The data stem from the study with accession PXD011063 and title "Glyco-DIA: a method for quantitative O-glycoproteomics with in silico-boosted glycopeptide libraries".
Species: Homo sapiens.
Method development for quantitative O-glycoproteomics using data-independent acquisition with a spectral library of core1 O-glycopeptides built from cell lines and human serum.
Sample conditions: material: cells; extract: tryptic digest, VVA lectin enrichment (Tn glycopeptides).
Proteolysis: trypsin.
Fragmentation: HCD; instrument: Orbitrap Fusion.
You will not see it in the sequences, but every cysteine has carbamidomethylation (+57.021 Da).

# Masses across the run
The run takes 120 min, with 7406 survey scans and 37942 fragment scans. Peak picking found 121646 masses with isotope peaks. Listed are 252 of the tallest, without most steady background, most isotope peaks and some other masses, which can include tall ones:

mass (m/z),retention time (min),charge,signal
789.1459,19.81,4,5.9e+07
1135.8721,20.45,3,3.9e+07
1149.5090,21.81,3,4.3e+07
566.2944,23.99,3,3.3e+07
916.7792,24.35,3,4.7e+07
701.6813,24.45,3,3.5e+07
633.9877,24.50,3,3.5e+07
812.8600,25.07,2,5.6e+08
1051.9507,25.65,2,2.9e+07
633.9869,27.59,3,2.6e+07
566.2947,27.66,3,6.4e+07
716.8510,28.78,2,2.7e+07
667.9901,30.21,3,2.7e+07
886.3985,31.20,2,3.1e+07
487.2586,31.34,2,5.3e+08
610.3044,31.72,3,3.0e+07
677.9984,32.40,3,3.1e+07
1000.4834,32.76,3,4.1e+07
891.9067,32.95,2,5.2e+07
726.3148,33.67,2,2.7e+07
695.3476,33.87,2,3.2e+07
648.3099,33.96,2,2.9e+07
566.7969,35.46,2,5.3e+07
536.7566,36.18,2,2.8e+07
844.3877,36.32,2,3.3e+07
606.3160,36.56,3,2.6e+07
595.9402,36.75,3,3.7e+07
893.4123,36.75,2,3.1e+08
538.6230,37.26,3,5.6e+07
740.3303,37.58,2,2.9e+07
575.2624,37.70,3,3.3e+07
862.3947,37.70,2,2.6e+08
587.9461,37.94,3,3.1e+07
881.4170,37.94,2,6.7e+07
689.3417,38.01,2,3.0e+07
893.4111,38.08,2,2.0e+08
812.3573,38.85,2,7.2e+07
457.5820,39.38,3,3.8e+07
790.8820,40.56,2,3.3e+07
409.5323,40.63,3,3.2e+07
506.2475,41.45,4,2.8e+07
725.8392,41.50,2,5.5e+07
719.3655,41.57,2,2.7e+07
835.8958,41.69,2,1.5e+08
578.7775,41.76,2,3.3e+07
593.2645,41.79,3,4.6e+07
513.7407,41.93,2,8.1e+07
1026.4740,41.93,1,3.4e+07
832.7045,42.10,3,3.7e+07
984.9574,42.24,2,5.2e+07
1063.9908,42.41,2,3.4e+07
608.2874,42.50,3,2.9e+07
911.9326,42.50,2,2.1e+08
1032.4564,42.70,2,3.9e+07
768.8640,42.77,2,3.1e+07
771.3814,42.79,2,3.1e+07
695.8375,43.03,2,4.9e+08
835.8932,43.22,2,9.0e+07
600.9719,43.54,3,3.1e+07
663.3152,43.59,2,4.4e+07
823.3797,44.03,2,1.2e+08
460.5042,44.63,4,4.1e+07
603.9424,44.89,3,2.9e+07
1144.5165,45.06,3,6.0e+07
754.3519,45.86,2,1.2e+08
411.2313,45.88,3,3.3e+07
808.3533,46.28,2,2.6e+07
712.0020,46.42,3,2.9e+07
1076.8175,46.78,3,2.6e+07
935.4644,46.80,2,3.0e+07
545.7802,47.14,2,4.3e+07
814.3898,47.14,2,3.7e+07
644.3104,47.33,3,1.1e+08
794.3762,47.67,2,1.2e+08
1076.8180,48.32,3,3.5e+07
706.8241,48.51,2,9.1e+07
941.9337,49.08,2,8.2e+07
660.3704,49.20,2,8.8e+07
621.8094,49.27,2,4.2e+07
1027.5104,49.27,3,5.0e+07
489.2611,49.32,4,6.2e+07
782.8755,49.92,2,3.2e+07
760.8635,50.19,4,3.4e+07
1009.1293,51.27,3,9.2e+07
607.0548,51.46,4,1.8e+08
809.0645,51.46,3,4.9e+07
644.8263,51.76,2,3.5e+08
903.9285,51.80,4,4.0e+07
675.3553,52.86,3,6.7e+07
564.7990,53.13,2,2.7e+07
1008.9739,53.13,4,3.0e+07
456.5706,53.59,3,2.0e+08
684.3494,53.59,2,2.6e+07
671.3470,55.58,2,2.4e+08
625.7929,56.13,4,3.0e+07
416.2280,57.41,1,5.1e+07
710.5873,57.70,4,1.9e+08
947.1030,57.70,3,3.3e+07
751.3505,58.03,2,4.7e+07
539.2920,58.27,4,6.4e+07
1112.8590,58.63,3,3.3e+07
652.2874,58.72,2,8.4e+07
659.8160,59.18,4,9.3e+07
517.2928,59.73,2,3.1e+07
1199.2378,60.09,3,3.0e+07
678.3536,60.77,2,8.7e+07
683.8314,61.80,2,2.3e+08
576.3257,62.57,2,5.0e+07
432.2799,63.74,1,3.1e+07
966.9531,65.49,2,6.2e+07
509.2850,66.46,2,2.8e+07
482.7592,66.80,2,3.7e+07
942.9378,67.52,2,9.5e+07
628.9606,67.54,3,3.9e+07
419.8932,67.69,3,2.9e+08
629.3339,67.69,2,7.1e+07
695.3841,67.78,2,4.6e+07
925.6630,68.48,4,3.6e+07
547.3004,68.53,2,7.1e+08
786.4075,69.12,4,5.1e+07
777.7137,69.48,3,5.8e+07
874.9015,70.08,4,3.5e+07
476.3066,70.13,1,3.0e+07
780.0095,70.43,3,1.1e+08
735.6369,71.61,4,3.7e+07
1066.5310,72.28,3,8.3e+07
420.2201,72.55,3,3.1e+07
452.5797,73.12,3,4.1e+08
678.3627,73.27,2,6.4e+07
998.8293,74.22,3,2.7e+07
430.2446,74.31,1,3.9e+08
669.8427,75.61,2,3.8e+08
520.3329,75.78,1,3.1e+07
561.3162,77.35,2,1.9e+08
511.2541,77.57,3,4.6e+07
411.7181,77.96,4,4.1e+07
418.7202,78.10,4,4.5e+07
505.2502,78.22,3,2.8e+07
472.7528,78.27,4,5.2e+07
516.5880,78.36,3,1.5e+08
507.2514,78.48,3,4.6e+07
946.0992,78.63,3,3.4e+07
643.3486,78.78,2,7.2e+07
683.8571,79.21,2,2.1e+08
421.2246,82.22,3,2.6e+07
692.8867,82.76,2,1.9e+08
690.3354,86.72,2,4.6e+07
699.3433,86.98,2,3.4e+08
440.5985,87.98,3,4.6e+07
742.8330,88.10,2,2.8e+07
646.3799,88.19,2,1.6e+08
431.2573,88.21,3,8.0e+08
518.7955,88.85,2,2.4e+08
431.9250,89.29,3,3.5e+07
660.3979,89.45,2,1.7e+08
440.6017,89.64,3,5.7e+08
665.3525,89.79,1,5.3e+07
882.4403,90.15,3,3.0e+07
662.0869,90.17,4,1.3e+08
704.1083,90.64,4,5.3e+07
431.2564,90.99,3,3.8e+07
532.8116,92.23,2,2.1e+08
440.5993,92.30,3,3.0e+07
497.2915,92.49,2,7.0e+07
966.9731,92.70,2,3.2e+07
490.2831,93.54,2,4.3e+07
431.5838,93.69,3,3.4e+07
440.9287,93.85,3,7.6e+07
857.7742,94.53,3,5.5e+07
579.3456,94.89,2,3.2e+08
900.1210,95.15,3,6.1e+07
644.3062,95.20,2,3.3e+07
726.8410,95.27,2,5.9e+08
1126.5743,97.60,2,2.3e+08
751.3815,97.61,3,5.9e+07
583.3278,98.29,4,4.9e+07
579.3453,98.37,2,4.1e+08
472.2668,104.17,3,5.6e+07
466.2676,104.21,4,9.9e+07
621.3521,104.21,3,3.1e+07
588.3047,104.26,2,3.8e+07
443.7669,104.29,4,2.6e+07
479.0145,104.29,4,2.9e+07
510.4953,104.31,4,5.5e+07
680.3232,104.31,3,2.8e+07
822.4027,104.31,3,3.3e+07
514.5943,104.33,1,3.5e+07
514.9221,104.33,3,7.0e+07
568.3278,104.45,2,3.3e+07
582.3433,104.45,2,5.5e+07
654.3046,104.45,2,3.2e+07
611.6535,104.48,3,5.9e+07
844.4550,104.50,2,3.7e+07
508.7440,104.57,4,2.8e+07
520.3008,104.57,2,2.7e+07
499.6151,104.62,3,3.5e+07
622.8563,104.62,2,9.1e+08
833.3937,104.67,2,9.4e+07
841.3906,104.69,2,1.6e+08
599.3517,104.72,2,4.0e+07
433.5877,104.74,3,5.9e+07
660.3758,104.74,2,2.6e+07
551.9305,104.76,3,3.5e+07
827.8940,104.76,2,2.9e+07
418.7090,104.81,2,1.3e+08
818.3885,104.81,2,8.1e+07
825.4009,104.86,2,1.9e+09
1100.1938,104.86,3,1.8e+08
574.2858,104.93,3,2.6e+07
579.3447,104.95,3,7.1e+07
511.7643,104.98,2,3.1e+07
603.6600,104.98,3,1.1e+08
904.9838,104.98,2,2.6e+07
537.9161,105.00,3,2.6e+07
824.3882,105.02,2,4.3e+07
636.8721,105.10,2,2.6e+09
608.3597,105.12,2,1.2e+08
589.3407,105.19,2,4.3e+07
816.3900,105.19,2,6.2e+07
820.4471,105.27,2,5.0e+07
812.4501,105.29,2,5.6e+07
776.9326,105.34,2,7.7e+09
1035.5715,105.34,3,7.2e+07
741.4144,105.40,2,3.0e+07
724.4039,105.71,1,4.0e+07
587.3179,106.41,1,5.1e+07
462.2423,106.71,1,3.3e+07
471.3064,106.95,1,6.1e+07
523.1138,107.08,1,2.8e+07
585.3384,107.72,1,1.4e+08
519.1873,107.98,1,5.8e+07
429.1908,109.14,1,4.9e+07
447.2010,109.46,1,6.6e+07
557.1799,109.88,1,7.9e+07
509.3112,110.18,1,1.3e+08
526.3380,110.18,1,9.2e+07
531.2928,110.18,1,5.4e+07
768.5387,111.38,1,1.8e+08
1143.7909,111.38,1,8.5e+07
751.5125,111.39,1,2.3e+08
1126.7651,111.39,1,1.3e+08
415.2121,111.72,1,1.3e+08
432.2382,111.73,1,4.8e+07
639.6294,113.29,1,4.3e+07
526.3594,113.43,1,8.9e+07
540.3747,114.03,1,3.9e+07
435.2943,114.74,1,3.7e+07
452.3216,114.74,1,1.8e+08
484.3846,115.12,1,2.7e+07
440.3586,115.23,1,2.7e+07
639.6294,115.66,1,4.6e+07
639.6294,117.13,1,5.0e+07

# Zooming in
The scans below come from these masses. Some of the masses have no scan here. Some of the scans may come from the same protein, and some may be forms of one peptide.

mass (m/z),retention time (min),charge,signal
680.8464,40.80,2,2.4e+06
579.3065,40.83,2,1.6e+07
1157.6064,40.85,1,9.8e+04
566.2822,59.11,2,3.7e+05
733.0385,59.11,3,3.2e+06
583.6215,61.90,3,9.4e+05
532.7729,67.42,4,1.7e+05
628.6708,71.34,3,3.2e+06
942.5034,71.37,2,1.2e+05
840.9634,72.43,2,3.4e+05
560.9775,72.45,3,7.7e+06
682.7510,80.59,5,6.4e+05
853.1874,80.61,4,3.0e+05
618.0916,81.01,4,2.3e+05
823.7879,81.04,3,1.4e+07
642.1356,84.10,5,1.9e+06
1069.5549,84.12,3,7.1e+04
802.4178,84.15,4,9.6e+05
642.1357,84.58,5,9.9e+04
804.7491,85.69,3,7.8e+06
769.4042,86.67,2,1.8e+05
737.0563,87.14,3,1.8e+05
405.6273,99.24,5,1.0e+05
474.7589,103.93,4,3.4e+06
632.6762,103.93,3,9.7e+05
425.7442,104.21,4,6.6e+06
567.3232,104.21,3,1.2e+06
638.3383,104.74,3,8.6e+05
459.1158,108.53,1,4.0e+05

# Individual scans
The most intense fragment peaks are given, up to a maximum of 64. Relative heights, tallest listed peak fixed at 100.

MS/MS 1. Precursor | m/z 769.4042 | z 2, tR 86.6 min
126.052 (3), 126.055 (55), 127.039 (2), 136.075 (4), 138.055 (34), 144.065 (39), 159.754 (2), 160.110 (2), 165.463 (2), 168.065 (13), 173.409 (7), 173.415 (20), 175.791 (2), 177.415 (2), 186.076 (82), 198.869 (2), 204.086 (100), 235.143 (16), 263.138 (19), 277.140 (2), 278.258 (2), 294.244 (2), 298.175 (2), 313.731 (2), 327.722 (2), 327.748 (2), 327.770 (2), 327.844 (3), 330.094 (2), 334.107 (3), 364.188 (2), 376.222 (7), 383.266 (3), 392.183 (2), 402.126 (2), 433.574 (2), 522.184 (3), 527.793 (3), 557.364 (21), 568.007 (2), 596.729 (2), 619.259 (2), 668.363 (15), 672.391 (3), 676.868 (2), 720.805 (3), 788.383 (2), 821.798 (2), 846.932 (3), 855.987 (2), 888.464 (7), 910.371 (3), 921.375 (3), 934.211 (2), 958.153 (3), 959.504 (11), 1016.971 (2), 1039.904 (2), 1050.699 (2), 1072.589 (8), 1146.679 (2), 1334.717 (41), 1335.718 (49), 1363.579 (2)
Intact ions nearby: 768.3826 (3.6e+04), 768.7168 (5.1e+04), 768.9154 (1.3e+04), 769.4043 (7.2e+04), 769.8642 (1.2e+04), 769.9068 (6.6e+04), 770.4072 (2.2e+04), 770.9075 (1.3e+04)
Assigned peaks: {"557.364": "y5", "672.391": "y6 +D", "888.464": "y8 +TD", "959.504": "y9 +A", "1072.589": "y10 +L", "263.138": "b2 +VY", "376.222": "b3 +L", "527.793": "y10-H2O(2+)", "235.143": "a2", "138.055": "ox HexNAc fragment", "144.065": "ox HexNAc fragment", "168.065": "ox HexNAc-2H2O", "186.076": "ox HexNAc-H2O", "204.086": "ox HexNAc", "1334.717": "Y0", "298.175": "internal-PSL", "136.075": "imm(Y)", "1335.718": "Y0 M+1"}
ID: VYLATDDPSLLK with O-linked sugar of composition HexNAc1 (+203.079 Da) (unlocalised) (prob. 90%)
Source protein: Alpha-(1,6)-fucosyltransferase (FUT8, Q9BYC5)

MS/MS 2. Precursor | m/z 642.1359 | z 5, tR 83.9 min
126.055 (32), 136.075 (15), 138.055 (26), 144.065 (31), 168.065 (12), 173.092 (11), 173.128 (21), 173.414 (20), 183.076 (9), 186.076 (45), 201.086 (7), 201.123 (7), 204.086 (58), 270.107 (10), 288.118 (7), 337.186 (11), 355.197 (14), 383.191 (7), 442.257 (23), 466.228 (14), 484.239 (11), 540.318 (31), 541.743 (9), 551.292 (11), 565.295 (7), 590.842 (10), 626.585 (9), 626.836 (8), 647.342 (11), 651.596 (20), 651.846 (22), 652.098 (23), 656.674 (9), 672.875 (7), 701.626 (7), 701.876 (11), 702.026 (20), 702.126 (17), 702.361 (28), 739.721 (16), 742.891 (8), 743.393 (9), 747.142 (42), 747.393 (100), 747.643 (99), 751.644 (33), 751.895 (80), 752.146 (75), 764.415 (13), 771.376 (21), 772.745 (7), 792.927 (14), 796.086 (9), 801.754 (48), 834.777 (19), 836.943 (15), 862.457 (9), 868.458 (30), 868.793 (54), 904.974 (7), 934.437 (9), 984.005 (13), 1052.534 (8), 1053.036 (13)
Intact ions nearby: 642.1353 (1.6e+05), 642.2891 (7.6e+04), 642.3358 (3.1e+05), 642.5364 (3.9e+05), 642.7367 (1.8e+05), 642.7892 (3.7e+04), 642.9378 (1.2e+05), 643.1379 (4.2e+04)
Assigned peaks: {"442.257": "y8(2+)", "540.318": "y10(2+) +PV", "590.842": "y11(2+) +T", "764.415": "y14(2+) +PSY", "792.927": "y15(2+) +G", "904.974": "y17(2+) +HS", "984.005": "y19(2+) +GT", "1052.534": "y20(2+) +H", "702.026": "y20(3+)", "739.721": "y21(3+) +L", "772.745": "y22(3+) +V", "801.754": "y23(3+) +S", "834.777": "y24(3+) +V", "868.458": "y25(3+) +T", "201.086": "b2 +EA", "288.118": "b3 +S", "183.076": "b2-H2O", "270.107": "b3-H2O", "383.191": "b4-H2O", "484.239": "b5-H2O", "173.092": "a2", "138.055": "ox HexNAc fragment", "144.065": "ox HexNAc fragment", "168.065": "ox HexNAc-2H2O", "186.076": "ox HexNAc-H2O", "204.086": "ox HexNAc", "751.644": "Y0(4+)", "136.075": "imm(Y)", "702.361": "y20(3+) M+1", "751.895": "Y0(4+) M+1", "752.146": "Y0(4+) M+2", "868.793": "y25(3+) M+1", "1053.036": "y20(2+) M+1"}
ID: EASITVSVLHGTHSGPSYTPVPGSTRPIR, carrying O-linked sugar of composition HexNAc1 (+203.079 Da) at an undetermined site (prob. 90%)
Source protein: Basement membrane-specific heparan sulfate proteoglycan core protein (HSPG2, P98160)

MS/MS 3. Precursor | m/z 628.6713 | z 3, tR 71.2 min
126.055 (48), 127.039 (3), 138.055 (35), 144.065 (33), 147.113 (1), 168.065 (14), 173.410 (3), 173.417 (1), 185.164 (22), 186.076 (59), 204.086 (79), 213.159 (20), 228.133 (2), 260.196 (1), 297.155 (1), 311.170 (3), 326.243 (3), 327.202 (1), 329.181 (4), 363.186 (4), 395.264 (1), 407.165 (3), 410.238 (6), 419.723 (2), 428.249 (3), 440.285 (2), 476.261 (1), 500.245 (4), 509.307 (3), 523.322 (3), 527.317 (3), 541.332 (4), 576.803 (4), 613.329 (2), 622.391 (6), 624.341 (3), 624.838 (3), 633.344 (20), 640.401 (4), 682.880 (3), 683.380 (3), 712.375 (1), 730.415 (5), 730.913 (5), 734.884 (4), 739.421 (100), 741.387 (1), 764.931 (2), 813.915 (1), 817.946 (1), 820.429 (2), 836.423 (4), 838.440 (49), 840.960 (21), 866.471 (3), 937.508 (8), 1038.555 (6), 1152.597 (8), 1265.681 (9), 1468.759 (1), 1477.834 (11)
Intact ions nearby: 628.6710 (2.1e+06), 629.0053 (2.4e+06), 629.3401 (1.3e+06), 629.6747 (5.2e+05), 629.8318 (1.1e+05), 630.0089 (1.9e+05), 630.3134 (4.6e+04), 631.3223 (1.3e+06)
Assigned peaks: {"147.113": "y1 +K", "363.186": "y3 +SE", "500.245": "y4 +H", "613.329": "y5 +L", "741.387": "y6 +Q", "838.440": "y7 +P", "419.723": "y7(2+)", "937.508": "y8 +V", "1038.555": "y9 +T", "1152.597": "y10 +N", "576.803": "y10(2+)", "1265.681": "y11 +I", "633.344": "y11(2+)", "682.880": "y12(2+) +V", "213.159": "b2 +IV", "326.243": "b3 +I", "440.285": "b4 +N", "541.332": "b5 +T", "640.401": "b6 +V", "820.429": "y7-H2O", "624.341": "y11-H2O(2+)", "523.322": "b5-H2O", "622.391": "b6-H2O", "185.164": "a2", "138.055": "ox HexNAc fragment", "144.065": "ox HexNAc fragment", "168.065": "ox HexNAc-2H2O", "186.076": "ox HexNAc-H2O", "204.086": "ox HexNAc", "739.421": "Y0(2+)", "840.960": "Y1(2+)", "1477.834": "Y0", "228.133": "internal-IN", "311.170": "internal-INT-H2O", "327.202": "internal-VIN", "329.181": "internal-INT", "428.249": "internal-VINT", "476.261": "internal-PQLH", "624.838": "y11-H2O(2+) M+1", "683.380": "y12(2+) M+1"}
ID: IVINTVPQLHSEK, carrying O-linked sugar of composition HexNAc2 (+406.159 Da) at an undetermined site (prob. 90%)
Source protein: Semaphorin-4D (SEMA4D, Q92854)

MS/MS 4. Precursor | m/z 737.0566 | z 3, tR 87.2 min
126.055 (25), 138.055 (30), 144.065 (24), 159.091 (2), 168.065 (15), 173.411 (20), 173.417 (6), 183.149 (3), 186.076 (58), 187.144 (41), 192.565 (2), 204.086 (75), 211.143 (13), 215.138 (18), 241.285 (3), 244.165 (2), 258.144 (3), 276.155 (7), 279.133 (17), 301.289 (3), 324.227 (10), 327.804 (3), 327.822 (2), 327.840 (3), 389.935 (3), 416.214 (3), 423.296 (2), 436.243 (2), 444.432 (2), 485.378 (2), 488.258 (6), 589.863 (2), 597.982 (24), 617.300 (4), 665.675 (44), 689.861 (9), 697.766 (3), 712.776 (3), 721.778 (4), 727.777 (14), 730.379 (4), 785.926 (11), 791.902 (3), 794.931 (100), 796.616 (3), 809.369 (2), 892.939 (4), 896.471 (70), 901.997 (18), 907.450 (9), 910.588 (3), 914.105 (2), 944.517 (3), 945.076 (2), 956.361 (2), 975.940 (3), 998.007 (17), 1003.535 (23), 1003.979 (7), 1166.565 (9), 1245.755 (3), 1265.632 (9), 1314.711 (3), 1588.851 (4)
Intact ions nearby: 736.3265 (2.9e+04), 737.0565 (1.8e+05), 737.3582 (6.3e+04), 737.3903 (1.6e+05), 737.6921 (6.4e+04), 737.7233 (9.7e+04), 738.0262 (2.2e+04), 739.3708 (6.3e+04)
Assigned peaks: no ion series assigned
ID: unassigned

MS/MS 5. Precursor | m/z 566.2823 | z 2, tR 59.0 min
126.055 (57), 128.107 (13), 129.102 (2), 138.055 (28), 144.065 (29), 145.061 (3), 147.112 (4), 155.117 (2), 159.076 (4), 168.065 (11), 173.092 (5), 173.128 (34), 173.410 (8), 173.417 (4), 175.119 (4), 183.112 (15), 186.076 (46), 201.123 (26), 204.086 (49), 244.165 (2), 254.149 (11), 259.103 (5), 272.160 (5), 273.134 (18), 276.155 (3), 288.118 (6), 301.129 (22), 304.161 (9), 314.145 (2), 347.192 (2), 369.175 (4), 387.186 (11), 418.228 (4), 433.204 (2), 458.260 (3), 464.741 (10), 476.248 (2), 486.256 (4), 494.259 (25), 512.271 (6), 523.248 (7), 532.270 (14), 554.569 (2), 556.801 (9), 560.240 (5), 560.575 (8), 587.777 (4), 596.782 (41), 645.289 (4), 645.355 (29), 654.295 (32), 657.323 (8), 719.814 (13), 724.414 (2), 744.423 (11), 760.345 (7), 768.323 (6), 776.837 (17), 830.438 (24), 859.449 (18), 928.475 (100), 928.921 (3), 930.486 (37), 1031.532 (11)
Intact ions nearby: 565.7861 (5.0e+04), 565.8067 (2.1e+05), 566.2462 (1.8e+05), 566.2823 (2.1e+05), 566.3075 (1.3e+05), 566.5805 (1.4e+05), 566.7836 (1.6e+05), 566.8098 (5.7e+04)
Assigned peaks: {"147.112": "y1 +K", "494.259": "y4 +PSY", "657.323": "y5 +Y", "159.076": "b2 +TG", "272.160": "b3 +L", "532.270": "b5 +YP", "129.102": "y1-H2O", "476.248": "y4-H2O", "254.149": "b3-H2O", "244.165": "a3", "138.055": "ox HexNAc fragment", "144.065": "ox HexNAc fragment", "168.065": "ox HexNAc-2H2O", "186.076": "ox HexNAc-H2O", "204.086": "ox HexNAc", "464.741": "Y0(2+)", "928.475": "Y0"}
ID: TGLYPSYK and O-linked sugar of composition HexNAc1 (+203.079 Da), position not fixed by the fragments (prob. 90%)
Source protein: Alpha-(1,6)-fucosyltransferase (FUT8, Q9BYC5)

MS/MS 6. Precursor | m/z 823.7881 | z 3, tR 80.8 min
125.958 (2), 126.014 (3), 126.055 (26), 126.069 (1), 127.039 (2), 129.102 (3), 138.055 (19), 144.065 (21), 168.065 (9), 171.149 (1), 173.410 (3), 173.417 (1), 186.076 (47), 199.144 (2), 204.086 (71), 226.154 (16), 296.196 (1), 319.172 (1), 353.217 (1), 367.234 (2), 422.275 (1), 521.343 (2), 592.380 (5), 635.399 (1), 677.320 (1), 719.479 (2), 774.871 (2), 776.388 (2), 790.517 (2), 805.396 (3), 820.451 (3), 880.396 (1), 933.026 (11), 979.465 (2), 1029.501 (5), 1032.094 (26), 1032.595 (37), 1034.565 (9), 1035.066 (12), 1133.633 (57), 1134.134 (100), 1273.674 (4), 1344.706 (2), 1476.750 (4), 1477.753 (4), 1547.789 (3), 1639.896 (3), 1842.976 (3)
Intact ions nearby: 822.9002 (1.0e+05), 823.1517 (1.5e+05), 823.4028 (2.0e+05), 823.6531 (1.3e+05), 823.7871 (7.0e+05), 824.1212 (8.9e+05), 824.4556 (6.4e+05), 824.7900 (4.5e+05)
Assigned peaks: {"319.172": "y3 +GSR", "677.320": "y6 +QTE", "776.388": "y7 +V", "1273.674": "y12", "1344.706": "y13 +A", "1639.896": "y16 +PVV", "820.451": "y16(2+)", "933.026": "y18(2+) +PK", "199.144": "b2 +VV", "296.196": "b3 +P", "521.343": "b5 +KP", "719.479": "b7 +VV", "790.517": "b8 +A", "635.399": "b13-H2O(2+)", "171.149": "a2", "138.055": "ox HexNAc fragment", "144.065": "ox HexNAc fragment", "168.065": "ox HexNAc-2H2O", "186.076": "ox HexNAc-H2O", "204.086": "ox HexNAc", "1032.094": "Y0(2+)", "1133.633": "Y1(2+)", "226.154": "internal-PK", "367.234": "internal-PVVA", "422.275": "internal-VPKP", "592.380": "internal-PKPVVA", "1032.595": "Y0(2+) M+1", "1134.134": "Y1(2+) M+1"}
ID: VVPKPVVAPTLSVVQTEGSR, carrying O-linked sugar of composition HexNAc2 (+406.159 Da) at an undetermined site (prob. 90%)
Source protein: Semaphorin-4D (SEMA4D, Q92854)

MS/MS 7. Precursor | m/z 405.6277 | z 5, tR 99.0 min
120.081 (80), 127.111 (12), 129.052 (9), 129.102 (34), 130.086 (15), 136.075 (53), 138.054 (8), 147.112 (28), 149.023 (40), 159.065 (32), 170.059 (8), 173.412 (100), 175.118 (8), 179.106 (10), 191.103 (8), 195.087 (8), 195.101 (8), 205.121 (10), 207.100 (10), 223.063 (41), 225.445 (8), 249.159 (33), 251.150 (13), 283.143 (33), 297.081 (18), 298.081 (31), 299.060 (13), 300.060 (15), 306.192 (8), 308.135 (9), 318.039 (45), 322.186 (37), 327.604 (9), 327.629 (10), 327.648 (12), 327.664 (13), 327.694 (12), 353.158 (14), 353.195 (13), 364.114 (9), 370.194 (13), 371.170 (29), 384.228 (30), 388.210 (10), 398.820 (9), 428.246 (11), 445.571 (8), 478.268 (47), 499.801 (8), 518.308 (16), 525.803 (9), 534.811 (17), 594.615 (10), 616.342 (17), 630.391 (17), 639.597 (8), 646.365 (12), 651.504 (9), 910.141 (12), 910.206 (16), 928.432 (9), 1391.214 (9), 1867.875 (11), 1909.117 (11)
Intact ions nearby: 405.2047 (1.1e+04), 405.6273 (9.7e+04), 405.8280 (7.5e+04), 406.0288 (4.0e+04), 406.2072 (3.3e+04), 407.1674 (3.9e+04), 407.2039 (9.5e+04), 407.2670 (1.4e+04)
Assigned peaks: {"147.112": "y1 +K", "630.391": "y6", "384.228": "y7(2+) +H", "478.268": "y9(2+) +TS", "534.811": "y10(2+) +L", "616.342": "y11(2+) +Y", "322.186": "b3 +ALH", "518.308": "b5 +PV", "646.365": "b6 +Q", "129.102": "y1-H2O", "130.086": "y1-NH3", "525.803": "y10-H2O(2+)", "120.081": "imm(F)", "136.075": "imm(Y)"}
ID: ALHPVQFYLTSHGGQLKK (prob. 99%)
Source protein: tRNA methyltransferase 10 homolog A (TRMT10A, Q8TBZ6)

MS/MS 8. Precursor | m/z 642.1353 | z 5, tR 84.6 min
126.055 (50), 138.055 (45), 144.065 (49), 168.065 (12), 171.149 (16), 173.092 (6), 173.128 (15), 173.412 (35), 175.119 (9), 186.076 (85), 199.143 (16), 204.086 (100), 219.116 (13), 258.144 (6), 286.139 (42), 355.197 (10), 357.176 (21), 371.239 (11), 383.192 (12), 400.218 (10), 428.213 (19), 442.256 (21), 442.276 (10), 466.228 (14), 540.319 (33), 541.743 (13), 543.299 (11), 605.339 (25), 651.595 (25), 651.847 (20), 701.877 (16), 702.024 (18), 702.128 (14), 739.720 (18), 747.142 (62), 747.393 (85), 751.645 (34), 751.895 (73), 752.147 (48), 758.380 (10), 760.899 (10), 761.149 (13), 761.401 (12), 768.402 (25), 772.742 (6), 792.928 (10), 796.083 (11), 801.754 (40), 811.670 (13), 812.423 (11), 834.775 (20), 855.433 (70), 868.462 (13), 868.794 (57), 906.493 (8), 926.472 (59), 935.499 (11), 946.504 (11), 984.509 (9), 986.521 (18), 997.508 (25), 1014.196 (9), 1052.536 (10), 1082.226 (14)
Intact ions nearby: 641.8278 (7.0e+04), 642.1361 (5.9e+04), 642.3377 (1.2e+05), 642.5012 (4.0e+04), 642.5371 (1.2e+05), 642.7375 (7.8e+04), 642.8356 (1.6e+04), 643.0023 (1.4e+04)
Assigned peaks: no ion series assigned
ID: none found

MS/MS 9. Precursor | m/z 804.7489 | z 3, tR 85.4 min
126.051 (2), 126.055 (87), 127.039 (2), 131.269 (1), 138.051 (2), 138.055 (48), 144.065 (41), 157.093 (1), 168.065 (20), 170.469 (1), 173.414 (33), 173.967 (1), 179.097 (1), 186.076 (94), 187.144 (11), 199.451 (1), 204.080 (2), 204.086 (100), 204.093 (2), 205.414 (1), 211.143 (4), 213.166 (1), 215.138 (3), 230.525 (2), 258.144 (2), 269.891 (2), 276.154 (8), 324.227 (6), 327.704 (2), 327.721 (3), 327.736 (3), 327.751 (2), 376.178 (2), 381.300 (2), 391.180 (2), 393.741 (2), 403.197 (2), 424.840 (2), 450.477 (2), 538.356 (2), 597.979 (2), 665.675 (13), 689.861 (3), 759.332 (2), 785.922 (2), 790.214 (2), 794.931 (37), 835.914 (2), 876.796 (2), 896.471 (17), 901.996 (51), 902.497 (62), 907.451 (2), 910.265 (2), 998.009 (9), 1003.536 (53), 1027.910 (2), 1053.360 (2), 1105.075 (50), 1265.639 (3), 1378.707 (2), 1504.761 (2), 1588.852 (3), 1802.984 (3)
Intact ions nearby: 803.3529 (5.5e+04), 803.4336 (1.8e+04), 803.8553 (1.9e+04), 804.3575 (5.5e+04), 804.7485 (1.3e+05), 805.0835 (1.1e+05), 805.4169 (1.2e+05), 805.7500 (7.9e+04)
Assigned peaks: no ion series assigned
ID: no reliable match

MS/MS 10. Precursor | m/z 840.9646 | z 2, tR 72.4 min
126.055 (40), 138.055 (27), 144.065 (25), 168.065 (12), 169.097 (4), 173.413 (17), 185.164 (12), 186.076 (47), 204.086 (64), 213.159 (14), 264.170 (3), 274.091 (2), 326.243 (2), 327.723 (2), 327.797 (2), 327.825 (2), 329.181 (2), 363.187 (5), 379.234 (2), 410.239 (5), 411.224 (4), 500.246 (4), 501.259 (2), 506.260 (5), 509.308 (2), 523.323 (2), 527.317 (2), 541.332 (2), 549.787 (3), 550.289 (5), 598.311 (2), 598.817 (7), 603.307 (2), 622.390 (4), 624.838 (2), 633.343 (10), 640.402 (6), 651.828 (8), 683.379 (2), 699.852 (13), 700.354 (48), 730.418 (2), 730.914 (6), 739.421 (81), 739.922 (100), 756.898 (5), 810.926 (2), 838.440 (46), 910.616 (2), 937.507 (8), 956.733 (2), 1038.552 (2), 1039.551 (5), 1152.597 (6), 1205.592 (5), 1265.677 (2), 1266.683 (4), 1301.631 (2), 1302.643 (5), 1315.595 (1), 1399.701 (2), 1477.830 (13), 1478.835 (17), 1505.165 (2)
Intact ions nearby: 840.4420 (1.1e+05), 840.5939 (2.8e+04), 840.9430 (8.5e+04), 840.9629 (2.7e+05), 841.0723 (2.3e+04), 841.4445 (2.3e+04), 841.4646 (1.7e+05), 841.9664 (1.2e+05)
Assigned peaks: {"363.187": "y3 +SEK", "500.246": "y4 +H", "838.440": "y7 +PQL", "937.507": "y8 +V", "1038.552": "y9 +T", "1152.597": "y10 +N", "1265.677": "y11 +I", "633.343": "y11(2+)", "213.159": "b2 +IV", "326.243": "b3 +I", "541.332": "b5 +NT", "640.402": "b6 +V", "523.323": "b5-H2O", "622.390": "b6-H2O", "185.164": "a2", "138.055": "ox HexNAc fragment", "144.065": "ox HexNAc fragment", "168.065": "ox HexNAc-2H2O", "186.076": "ox HexNAc-H2O", "204.086": "ox HexNAc", "739.421": "Y0(2+)", "1477.830": "Y0", "329.181": "internal-INT", "739.922": "Y0(2+) M+1", "1478.835": "Y0 M+1"}
ID: IVINTVPQLHSEK with O-linked sugar of composition HexNAc1 (+203.079 Da); the site is not settled (prob. 90%)
Source protein: Semaphorin-4D (SEMA4D, Q92854)

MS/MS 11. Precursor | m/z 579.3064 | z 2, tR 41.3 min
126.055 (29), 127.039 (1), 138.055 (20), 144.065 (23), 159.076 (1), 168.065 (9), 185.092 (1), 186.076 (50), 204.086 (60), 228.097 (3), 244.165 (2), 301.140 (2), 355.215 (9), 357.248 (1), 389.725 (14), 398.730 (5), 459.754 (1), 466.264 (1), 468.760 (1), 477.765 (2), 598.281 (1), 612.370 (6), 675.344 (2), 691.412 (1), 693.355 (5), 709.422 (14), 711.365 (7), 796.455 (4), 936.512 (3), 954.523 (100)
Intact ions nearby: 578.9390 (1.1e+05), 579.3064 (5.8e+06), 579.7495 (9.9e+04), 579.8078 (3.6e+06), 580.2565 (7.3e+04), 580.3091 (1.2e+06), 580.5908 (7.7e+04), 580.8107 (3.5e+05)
Assigned peaks: {"244.165": "y2 +PK", "357.248": "y3 +L", "612.370": "y6 +PGT", "709.422": "y7 +P", "355.215": "y7(2+)", "796.455": "y8 +S", "398.730": "y8(2+)", "159.076": "b2 +AS", "598.281": "b7", "711.365": "b8 +L", "691.412": "y7-H2O", "389.725": "y8-H2O(2+)", "228.097": "b3-H2O", "693.355": "b8-H2O", "138.055": "ox HexNAc fragment", "144.065": "ox HexNAc fragment", "168.065": "ox HexNAc-2H2O", "186.076": "ox HexNAc-H2O", "204.086": "ox HexNAc", "477.765": "Y0(2+)", "954.523": "Y0", "185.092": "internal-SP", "466.264": "internal-PPGTL"}
ID: ASSPPGTLPK, carrying O-linked sugar of composition HexNAc1 (+203.079 Da) at an undetermined site (prob. 90%)
Source protein: Syndecan-3 (SDC3, O75056)

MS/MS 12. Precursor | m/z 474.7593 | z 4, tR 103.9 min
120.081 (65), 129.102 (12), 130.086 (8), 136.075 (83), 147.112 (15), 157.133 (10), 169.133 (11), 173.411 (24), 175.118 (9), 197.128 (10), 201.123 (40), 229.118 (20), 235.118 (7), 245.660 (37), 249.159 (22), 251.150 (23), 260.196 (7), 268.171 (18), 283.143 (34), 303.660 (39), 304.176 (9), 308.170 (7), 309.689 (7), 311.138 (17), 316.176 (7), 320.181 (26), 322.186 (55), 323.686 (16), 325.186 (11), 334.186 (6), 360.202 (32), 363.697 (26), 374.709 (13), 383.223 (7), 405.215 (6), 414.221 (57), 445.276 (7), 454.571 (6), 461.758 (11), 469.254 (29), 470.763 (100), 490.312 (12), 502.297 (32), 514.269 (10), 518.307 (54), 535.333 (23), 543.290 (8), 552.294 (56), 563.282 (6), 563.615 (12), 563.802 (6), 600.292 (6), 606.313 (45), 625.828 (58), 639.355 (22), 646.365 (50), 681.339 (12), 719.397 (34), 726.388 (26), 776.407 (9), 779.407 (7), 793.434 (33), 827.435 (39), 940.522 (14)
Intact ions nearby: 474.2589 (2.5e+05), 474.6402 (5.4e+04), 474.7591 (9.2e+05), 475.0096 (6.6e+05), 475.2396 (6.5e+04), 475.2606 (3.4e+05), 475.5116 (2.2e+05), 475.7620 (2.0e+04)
Against scan 7, this peptide measures about 128.09 Da lighter. Recurring here: that scan's b3, b5, b6 and y1. Moved by the same mass, divided by the ion's charge: scan 7's y6 to 502.297 (y5 here), y7(2+) to 320.181 (y6(2+) here), y9(2+) to 414.221 (y8(2+) here), y10(2+) to 470.763 (y9(2+) here), y11(2+) to 552.294 (y10(2+) here).
Assigned peaks: {"147.112": "y1 +K", "260.196": "y2 +L", "445.276": "y4 +GQ", "502.297": "y5 +G", "639.355": "y6 +H", "320.181": "y6(2+)", "726.388": "y7 +S", "363.697": "y7(2+)", "827.435": "y8 +T", "414.221": "y8(2+)", "940.522": "y9 +L", "470.763": "y9(2+)", "552.294": "y10(2+) +Y", "625.828": "y11(2+) +F", "322.186": "b3 +ALH", "518.307": "b5 +PV", "646.365": "b6 +Q", "323.686": "b6(2+)", "793.434": "b7 +F", "129.102": "y1-H2O", "130.086": "y1-NH3", "405.215": "y8-H2O(2+)", "461.758": "y9-H2O(2+)", "543.290": "y10-H2O(2+)", "681.339": "y12-NH3(2+)", "779.407": "y14-NH3(2+)", "304.176": "b3-H2O", "776.407": "b7-NH3", "157.133": "a2", "490.312": "a5", "169.133": "internal-PV-CO", "197.128": "internal-PV", "235.118": "internal-HP", "251.150": "internal-LH", "283.143": "internal-FY-CO", "311.138": "internal-FY", "325.186": "internal-PVQ", "334.186": "internal-HPV", "120.081": "imm(F)", "136.075": "imm(Y)"}
ID: ALHPVQFYLTSHGGQLK (prob. 99%)
Source protein: tRNA methyltransferase 10 homolog A (TRMT10A, Q8TBZ6)

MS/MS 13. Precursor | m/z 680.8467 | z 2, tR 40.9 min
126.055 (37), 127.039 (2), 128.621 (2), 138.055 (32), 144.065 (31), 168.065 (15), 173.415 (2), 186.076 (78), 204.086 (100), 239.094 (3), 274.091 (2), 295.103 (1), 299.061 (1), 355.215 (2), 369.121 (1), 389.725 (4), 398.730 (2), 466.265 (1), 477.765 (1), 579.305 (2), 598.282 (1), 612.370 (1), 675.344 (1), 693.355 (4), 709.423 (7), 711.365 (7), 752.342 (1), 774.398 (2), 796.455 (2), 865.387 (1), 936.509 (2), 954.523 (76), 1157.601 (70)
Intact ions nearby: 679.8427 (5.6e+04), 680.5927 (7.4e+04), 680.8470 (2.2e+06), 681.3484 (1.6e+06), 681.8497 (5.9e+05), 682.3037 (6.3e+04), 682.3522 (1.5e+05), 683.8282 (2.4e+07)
Assigned peaks: {"612.370": "y6", "709.423": "y7 +P", "355.215": "y7(2+)", "796.455": "y8 +S", "398.730": "y8(2+)", "598.282": "b7", "711.365": "b8 +L", "389.725": "y8-H2O(2+)", "693.355": "b8-H2O", "138.055": "ox HexNAc fragment", "144.065": "ox HexNAc fragment", "168.065": "ox HexNAc-2H2O", "186.076": "ox HexNAc-H2O", "204.086": "ox HexNAc", "477.765": "Y0(2+)", "579.305": "Y1(2+)", "954.523": "Y0", "1157.601": "Y1", "466.265": "internal-PPGTL"}
ID: ASSPPGTLPK, carrying O-linked sugar of composition HexNAc2 (+406.159 Da) at an undetermined site (prob. 90%)
Source protein: Syndecan-3 (SDC3, O75056)

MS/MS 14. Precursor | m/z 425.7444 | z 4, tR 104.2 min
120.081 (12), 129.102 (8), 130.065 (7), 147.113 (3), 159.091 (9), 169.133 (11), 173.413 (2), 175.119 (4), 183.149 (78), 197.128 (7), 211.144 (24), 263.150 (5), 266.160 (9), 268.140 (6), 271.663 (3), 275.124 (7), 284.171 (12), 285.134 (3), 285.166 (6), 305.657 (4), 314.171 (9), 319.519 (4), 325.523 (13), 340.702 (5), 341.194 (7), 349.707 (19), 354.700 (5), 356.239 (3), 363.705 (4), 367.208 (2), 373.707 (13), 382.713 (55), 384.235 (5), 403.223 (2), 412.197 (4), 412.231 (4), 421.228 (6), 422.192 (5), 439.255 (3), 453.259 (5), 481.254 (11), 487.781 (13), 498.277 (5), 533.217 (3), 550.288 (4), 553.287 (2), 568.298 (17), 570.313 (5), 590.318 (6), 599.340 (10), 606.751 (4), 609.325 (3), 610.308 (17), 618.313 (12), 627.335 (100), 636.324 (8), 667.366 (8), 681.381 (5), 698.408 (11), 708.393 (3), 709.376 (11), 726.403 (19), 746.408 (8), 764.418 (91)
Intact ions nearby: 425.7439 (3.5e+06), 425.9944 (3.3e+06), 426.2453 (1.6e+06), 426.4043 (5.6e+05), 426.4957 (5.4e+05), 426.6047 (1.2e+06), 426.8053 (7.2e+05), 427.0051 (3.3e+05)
Assigned peaks: {"147.113": "y1 +K", "284.171": "y2 +H", "421.228": "y3 +H", "568.298": "y4 +F", "667.366": "y5 +V", "764.418": "y6 +P", "382.713": "y6(2+)", "439.255": "y7(2+) +I", "487.781": "y8(2+) +P", "325.523": "y8(3+)", "708.393": "y12(2+)", "285.166": "b2 +QR", "384.235": "b3 +V", "570.313": "b4 +W", "627.335": "b5 +G", "314.171": "b5(2+)", "726.403": "b6 +V", "363.705": "b6(2+)", "412.231": "b7(2+) +P", "129.102": "y1-H2O", "266.160": "y2-H2O", "550.288": "y4-H2O", "268.140": "b2-NH3", "367.208": "b3-NH3", "553.287": "b4-NH3", "609.325": "b5-H2O", "610.308": "b5-NH3", "305.657": "b5-NH3(2+)", "709.376": "b6-NH3", "354.700": "b6-H2O(2+)", "403.223": "b7-H2O(2+)", "356.239": "a3", "599.340": "a5", "698.408": "a6", "169.133": "internal-VP-CO", "183.149": "internal-PI-CO", "197.128": "internal-VP", "211.144": "internal-PI", "275.124": "internal-HH", "285.134": "internal-FH", "422.192": "internal-FHH", "481.254": "internal-PVFH", "618.313": "internal-PVFHH", "120.081": "imm(F)", "159.091": "imm(W)"}
ID: QRVWGVPIPVFHHK (prob. 99%)
Source protein: Isoleucine--tRNA ligase, mitochondrial (IARS2, Q9NSE4)

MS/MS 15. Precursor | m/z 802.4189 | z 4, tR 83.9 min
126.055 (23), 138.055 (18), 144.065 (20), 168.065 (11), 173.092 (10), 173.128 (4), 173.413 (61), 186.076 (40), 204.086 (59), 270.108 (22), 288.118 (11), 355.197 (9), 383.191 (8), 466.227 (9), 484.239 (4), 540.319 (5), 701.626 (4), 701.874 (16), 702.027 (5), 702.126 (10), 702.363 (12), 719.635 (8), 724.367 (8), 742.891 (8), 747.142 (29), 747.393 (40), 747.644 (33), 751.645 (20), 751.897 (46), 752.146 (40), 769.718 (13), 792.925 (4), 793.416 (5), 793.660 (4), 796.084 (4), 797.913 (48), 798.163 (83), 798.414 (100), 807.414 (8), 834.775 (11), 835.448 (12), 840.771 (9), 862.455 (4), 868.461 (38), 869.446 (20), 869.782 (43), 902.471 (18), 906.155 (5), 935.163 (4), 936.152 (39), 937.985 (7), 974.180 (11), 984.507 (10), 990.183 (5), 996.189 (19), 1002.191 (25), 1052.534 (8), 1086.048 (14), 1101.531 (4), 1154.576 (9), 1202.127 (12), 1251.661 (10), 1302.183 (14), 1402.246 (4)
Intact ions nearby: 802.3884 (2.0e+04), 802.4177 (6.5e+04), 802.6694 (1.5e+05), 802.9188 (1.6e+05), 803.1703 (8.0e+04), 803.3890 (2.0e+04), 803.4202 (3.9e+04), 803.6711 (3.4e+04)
Assigned peaks: no ion series assigned
ID: no confident match

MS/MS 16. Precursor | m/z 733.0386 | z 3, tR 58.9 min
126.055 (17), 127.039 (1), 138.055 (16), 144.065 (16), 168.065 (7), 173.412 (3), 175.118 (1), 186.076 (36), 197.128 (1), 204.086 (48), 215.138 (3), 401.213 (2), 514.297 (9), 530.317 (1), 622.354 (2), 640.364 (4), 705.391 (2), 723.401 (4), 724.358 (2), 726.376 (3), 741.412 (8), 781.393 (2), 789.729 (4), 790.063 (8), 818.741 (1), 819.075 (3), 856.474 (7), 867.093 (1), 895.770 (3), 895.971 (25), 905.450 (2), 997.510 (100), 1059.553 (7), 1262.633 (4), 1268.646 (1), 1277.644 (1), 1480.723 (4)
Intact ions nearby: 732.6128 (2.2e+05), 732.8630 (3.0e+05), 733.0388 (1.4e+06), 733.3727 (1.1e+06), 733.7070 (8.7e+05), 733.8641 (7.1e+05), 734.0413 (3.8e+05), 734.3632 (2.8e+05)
Assigned peaks: no ion series assigned
ID: no peptide assigned

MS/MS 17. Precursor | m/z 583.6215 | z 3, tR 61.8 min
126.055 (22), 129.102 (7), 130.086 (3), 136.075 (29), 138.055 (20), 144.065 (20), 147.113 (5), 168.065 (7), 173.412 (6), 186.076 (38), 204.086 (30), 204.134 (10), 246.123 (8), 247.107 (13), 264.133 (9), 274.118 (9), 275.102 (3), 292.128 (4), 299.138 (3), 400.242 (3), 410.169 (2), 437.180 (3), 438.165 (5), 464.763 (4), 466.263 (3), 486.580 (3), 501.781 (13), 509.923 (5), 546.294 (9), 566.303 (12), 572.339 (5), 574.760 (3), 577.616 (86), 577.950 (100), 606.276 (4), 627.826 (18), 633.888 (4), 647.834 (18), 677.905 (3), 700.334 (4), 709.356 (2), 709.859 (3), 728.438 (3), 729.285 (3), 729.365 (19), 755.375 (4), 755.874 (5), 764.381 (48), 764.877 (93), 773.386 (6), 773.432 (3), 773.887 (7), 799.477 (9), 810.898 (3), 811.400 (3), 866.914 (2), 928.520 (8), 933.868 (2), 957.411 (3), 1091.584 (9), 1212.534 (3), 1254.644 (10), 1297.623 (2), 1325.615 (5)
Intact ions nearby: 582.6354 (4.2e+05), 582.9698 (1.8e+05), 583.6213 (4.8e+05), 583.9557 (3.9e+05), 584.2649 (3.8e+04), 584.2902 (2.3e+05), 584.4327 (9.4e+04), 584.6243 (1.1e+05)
Assigned peaks: {"147.113": "y1 +K", "204.134": "y2 +G", "572.339": "y6", "728.438": "y7 +R", "799.477": "y8 +A", "400.242": "y8(2+)", "928.520": "y9 +E", "464.763": "y9(2+)", "1091.584": "y10 +Y", "546.294": "y10(2+)", "1254.644": "y11 +Y", "627.826": "y11(2+)", "709.356": "y12(2+) +Y", "292.128": "b2 +QY", "700.334": "b12(2+)", "129.102": "y1-H2O", "130.086": "y1-NH3", "274.118": "b2-H2O", "275.102": "b2-NH3", "437.180": "b3-H2O", "438.165": "b3-NH3", "729.285": "b5-H2O", "957.411": "b7-NH3", "1212.534": "b10-NH3", "606.276": "b10-H2O(2+)", "1325.615": "b11-NH3", "264.133": "a2", "138.055": "ox HexNAc fragment", "144.065": "ox HexNAc fragment", "168.065": "ox HexNAc-2H2O", "186.076": "ox HexNAc-H2O", "204.086": "ox HexNAc", "773.386": "Y0(2+)", "136.075": "imm(Y)", "709.859": "y12(2+) M+1", "773.887": "Y0(2+) M+1"}
ID: QYYYEARPS[Glycan:O-HexNAc1]AIGK (prob. 90%)
Source protein: Polypeptide N-acetylgalactosaminyltransferase 16 (GALNT16, Q8N428)

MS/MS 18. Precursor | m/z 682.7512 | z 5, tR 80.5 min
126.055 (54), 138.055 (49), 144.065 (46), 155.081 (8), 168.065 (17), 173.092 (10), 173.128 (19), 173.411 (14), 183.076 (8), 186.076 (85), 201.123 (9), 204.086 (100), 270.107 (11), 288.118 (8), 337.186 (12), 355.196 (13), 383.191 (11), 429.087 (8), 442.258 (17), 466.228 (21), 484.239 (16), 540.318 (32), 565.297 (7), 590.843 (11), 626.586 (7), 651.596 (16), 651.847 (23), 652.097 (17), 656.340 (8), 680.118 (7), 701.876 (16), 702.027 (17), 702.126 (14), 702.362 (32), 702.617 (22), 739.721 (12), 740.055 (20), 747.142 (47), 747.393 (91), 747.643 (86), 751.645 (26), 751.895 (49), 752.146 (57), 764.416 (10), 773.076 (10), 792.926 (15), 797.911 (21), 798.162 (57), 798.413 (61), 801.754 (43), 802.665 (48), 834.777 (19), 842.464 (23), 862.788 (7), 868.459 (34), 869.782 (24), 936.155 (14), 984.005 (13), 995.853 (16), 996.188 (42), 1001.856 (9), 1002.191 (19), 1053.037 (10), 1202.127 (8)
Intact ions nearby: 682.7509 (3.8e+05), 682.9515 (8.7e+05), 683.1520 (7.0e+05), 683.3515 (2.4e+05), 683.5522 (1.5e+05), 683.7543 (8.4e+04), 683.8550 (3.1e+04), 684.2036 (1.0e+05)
Assigned peaks: {"442.258": "y8(2+)", "540.318": "y10(2+) +PV", "590.843": "y11(2+) +T", "764.416": "y14(2+) +PSY", "792.926": "y15(2+) +G", "984.005": "y19(2+)", "656.340": "y19(3+)", "702.027": "y20(3+) +H", "739.721": "y21(3+) +L", "1202.127": "y23(2+) +SV", "801.754": "y23(3+)", "834.777": "y24(3+) +V", "868.459": "y25(3+) +T", "288.118": "b3 +EAS", "183.076": "b2-H2O", "270.107": "b3-H2O", "383.191": "b4-H2O", "484.239": "b5-H2O", "173.092": "a2", "138.055": "ox HexNAc fragment", "144.065": "ox HexNAc fragment", "168.065": "ox HexNAc-2H2O", "186.076": "ox HexNAc-H2O", "204.086": "ox HexNAc", "751.645": "Y0(4+)", "1001.856": "Y0(3+)", "702.362": "y20(3+) M+1", "740.055": "y21(3+) M+1", "751.895": "Y0(4+) M+1", "752.146": "Y0(4+) M+2", "1002.191": "Y0(3+) M+1"}
ID: EASITVSVLHGTHSGPSYTPVPGSTRPIR, carrying O-linked sugar of composition HexNAc2 (+406.159 Da) at an undetermined site (prob. 90%)
Source protein: Basement membrane-specific heparan sulfate proteoglycan core protein (HSPG2, P98160)

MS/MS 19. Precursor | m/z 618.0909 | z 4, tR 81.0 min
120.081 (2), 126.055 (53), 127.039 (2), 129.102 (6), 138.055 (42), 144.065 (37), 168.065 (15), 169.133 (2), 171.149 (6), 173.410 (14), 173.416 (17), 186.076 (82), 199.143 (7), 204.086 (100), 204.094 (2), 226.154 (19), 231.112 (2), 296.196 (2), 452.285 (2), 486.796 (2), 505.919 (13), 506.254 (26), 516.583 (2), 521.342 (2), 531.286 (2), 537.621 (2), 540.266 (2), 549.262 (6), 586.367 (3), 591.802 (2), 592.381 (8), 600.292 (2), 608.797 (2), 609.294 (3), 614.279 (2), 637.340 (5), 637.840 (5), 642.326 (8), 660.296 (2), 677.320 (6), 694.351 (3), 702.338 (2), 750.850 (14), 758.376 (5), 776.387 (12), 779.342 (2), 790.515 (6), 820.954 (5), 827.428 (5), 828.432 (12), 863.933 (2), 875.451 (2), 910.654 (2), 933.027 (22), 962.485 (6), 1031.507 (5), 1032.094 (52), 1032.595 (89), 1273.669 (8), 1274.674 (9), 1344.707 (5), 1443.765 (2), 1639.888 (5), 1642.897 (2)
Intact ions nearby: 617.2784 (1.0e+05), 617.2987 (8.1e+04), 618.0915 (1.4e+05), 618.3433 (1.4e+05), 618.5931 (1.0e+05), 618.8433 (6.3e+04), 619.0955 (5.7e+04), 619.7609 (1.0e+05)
Assigned peaks: {"549.262": "y5", "677.320": "y6 +Q", "776.387": "y7 +V", "875.451": "y8 +V", "962.485": "y9 +S", "1273.669": "y12 +PTL", "637.340": "y12(2+)", "1344.707": "y13 +A", "1443.765": "y14 +V", "1639.888": "y16 +PV", "933.027": "y18(2+) +PK", "199.143": "b2 +VV", "296.196": "b3 +P", "521.342": "b5 +KP", "790.515": "b8 +VVA", "660.296": "y6-NH3", "758.376": "y7-H2O", "171.149": "a2", "138.055": "ox HexNAc fragment", "144.065": "ox HexNAc fragment", "168.065": "ox HexNAc-2H2O", "186.076": "ox HexNAc-H2O", "204.086": "ox HexNAc", "1032.094": "Y0(2+)", "226.154": "internal-PK", "592.381": "internal-PKPVVA", "637.840": "y12(2+) M+1", "1032.595": "Y0(2+) M+1", "1274.674": "y12 M+1"}
ID: VVPKPVVAPTLSVVQTEGSR with O-linked sugar of composition HexNAc2 (+406.159 Da); the site is not settled (prob. 90%)
Source protein: Semaphorin-4D (SEMA4D, Q92854)

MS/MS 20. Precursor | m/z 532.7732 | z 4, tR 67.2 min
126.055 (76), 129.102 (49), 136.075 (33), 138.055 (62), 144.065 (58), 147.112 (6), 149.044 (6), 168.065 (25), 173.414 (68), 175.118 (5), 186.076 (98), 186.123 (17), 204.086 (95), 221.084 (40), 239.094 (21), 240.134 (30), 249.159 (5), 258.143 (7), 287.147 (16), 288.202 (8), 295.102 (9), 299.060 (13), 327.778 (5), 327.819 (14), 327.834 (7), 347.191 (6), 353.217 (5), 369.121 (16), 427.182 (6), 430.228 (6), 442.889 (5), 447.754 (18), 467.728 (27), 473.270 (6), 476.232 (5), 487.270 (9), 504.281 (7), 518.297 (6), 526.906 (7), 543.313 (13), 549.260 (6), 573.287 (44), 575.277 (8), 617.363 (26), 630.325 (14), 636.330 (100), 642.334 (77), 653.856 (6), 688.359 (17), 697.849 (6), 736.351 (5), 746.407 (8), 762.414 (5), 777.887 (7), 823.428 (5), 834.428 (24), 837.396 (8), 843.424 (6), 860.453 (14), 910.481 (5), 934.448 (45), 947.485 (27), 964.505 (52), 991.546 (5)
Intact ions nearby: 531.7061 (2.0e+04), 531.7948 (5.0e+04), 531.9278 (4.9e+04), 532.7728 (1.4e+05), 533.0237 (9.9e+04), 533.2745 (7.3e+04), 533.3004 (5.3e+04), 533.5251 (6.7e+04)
Assigned peaks: {"147.112": "y1 +K", "347.191": "y3 +AE", "476.232": "y4 +E", "573.287": "y5 +P", "287.147": "y5(2+)", "736.351": "y6 +Y", "837.396": "y7 +T", "934.448": "y8 +P", "467.728": "y8(2+)", "549.260": "y9(2+) +Y", "777.887": "y13(2+)", "834.428": "y14(2+) +I", "258.143": "b2 +EK", "991.546": "b8", "129.102": "y1-H2O", "240.134": "b2-H2O", "353.217": "b3-H2O", "487.270": "b8-H2O(2+)", "138.055": "ox HexNAc fragment", "144.065": "ox HexNAc fragment", "168.065": "ox HexNAc-2H2O", "186.076": "ox HexNAc-H2O", "204.086": "ox HexNAc", "642.334": "Y0(3+)", "427.182": "internal-PEAE", "136.075": "imm(Y)"}
ID: EKIETVKYPTYPEAEK, carrying O-linked sugar of composition HexNAc1 (+203.079 Da) at an undetermined site (prob. 90%)
Source protein: Alpha-(1,6)-fucosyltransferase (FUT8, Q9BYC5)

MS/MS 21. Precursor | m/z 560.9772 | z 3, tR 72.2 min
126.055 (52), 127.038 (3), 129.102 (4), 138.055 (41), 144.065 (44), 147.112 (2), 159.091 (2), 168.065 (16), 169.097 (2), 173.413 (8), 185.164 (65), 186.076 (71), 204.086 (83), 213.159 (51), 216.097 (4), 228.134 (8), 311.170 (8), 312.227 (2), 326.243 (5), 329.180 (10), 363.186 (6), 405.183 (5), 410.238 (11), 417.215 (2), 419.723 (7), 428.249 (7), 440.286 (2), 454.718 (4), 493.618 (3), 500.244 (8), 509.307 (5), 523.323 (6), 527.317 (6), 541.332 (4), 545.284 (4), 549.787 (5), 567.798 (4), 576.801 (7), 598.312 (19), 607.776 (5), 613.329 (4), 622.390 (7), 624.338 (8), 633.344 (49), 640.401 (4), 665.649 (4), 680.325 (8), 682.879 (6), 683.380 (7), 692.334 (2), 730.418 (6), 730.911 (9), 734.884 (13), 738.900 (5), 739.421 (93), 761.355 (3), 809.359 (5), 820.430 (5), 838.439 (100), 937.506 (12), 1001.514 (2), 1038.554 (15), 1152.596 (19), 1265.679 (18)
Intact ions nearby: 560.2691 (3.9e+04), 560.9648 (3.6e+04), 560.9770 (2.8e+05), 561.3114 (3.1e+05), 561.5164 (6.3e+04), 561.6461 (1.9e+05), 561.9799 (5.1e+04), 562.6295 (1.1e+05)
Assigned peaks: {"147.112": "y1 +K", "363.186": "y3 +SE", "500.244": "y4 +H", "613.329": "y5 +L", "838.439": "y7 +PQ", "419.723": "y7(2+)", "937.506": "y8 +V", "1038.554": "y9 +T", "1152.596": "y10 +N", "576.801": "y10(2+)", "1265.679": "y11 +I", "633.344": "y11(2+)", "682.879": "y12(2+) +V", "213.159": "b2 +IV", "326.243": "b3 +I", "440.286": "b4 +N", "541.332": "b5 +T", "640.401": "b6 +V", "129.102": "y1-H2O", "820.430": "y7-H2O", "567.798": "y10-H2O(2+)", "624.338": "y11-H2O(2+)", "523.323": "b5-H2O", "622.390": "b6-H2O", "185.164": "a2", "138.055": "ox HexNAc fragment", "144.065": "ox HexNAc fragment", "168.065": "ox HexNAc-2H2O", "186.076": "ox HexNAc-H2O", "204.086": "ox HexNAc", "739.421": "Y0(2+)", "216.097": "internal-NT", "228.134": "internal-IN", "311.170": "internal-INT-H2O", "329.180": "internal-INT", "428.249": "internal-VINT", "692.334": "internal-PQLHSE", "683.380": "y12(2+) M+1"}
ID: IVINTVPQLHSEK plus O-linked sugar of composition HexNAc1 (+203.079 Da), site not determined (prob. 90%)
Source protein: Semaphorin-4D (SEMA4D, Q92854)

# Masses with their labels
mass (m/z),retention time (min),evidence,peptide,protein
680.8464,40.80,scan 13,ASSPPGTLPK with O-linked sugar of composition HexNAc2 (+406.159 Da); the site is not settled,SDC3
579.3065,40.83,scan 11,"ASSPPGTLPK and O-linked sugar of composition HexNAc1 (+203.079 Da), position not fixed by the fragments",SDC3
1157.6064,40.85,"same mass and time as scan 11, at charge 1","ASSPPGTLPK plus O-linked sugar of composition HexNAc1 (+203.079 Da), site not determined",SDC3
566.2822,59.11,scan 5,"TGLYPSYK plus O-linked sugar of composition HexNAc1 (+203.079 Da), site not determined",FUT8
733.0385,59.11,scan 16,unassigned,-
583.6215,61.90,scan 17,QYYYEARPS[Glycan:O-HexNAc1]AIGK,GALNT16
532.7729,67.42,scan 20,"EKIETVKYPTYPEAEK, carrying O-linked sugar of composition HexNAc1 (+203.079 Da) at an undetermined site",FUT8
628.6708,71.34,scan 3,"IVINTVPQLHSEK plus O-linked sugar of composition HexNAc2 (+406.159 Da), site not determined",SEMA4D
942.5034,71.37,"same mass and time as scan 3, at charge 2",IVINTVPQLHSEK with O-linked sugar of composition HexNAc2 (+406.159 Da); the site is not settled,SEMA4D
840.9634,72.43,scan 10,IVINTVPQLHSEK + O-linked sugar of composition HexNAc1 (+203.079 Da) (site open),SEMA4D
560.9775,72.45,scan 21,IVINTVPQLHSEK with O-linked sugar of composition HexNAc1 (+203.079 Da) (unlocalised),SEMA4D
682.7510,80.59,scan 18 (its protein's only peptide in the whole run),"EASITVSVLHGTHSGPSYTPVPGSTRPIR plus O-linked sugar of composition HexNAc2 (+406.159 Da), site not determined",HSPG2 (rests on one peptide)
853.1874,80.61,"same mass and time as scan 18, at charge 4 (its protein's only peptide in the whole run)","EASITVSVLHGTHSGPSYTPVPGSTRPIR plus O-linked sugar of composition HexNAc2 (+406.159 Da), site not determined",HSPG2 (rests on one peptide)
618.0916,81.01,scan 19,"VVPKPVVAPTLSVVQTEGSR, carrying O-linked sugar of composition HexNAc2 (+406.159 Da) at an undetermined site",SEMA4D
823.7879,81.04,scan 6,"VVPKPVVAPTLSVVQTEGSR, carrying O-linked sugar of composition HexNAc2 (+406.159 Da) at an undetermined site",SEMA4D
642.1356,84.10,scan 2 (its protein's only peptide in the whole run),EASITVSVLHGTHSGPSYTPVPGSTRPIR with O-linked sugar of composition HexNAc1 (+203.079 Da); the site is not settled,HSPG2 (rests on one peptide)
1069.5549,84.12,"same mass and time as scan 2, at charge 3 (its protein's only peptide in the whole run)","EASITVSVLHGTHSGPSYTPVPGSTRPIR and O-linked sugar of composition HexNAc1 (+203.079 Da), position not fixed by the fragments",HSPG2 (rests on one peptide)
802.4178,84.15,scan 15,unassigned,-
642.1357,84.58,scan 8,unassigned,-
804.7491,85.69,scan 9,unassigned,-
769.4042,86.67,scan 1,VYLATDDPSLLK with O-linked sugar of composition HexNAc1 (+203.079 Da) (unlocalised),FUT8
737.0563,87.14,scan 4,unassigned,-
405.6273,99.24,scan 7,ALHPVQFYLTSHGGQLKK,TRMT10A
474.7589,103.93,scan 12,ALHPVQFYLTSHGGQLK,TRMT10A
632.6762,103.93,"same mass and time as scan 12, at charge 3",ALHPVQFYLTSHGGQLK,TRMT10A
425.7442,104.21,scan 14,QRVWGVPIPVFHHK,IARS2
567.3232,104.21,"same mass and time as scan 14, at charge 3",QRVWGVPIPVFHHK,IARS2
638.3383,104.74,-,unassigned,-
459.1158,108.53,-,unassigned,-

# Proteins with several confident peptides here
- Scans 1, 5 and 20: 3 peptides of Alpha-(1,6)-fucosyltransferase (FUT8, Q9BYC5). These scans cover residues 404-415, 550-557 and 560-575 of its 575 residues.
- Scans 3, 6, 10, 19 and 21: 2 peptides of Semaphorin-4D (SEMA4D, Q92854). These scans cover residues 648-667 and 712-724 of its 862 residues.
- Scans 7 and 12: 2 peptides of tRNA methyltransferase 10 homolog A (TRMT10A, Q8TBZ6). These scans cover residues 135-152 of its 339 residues.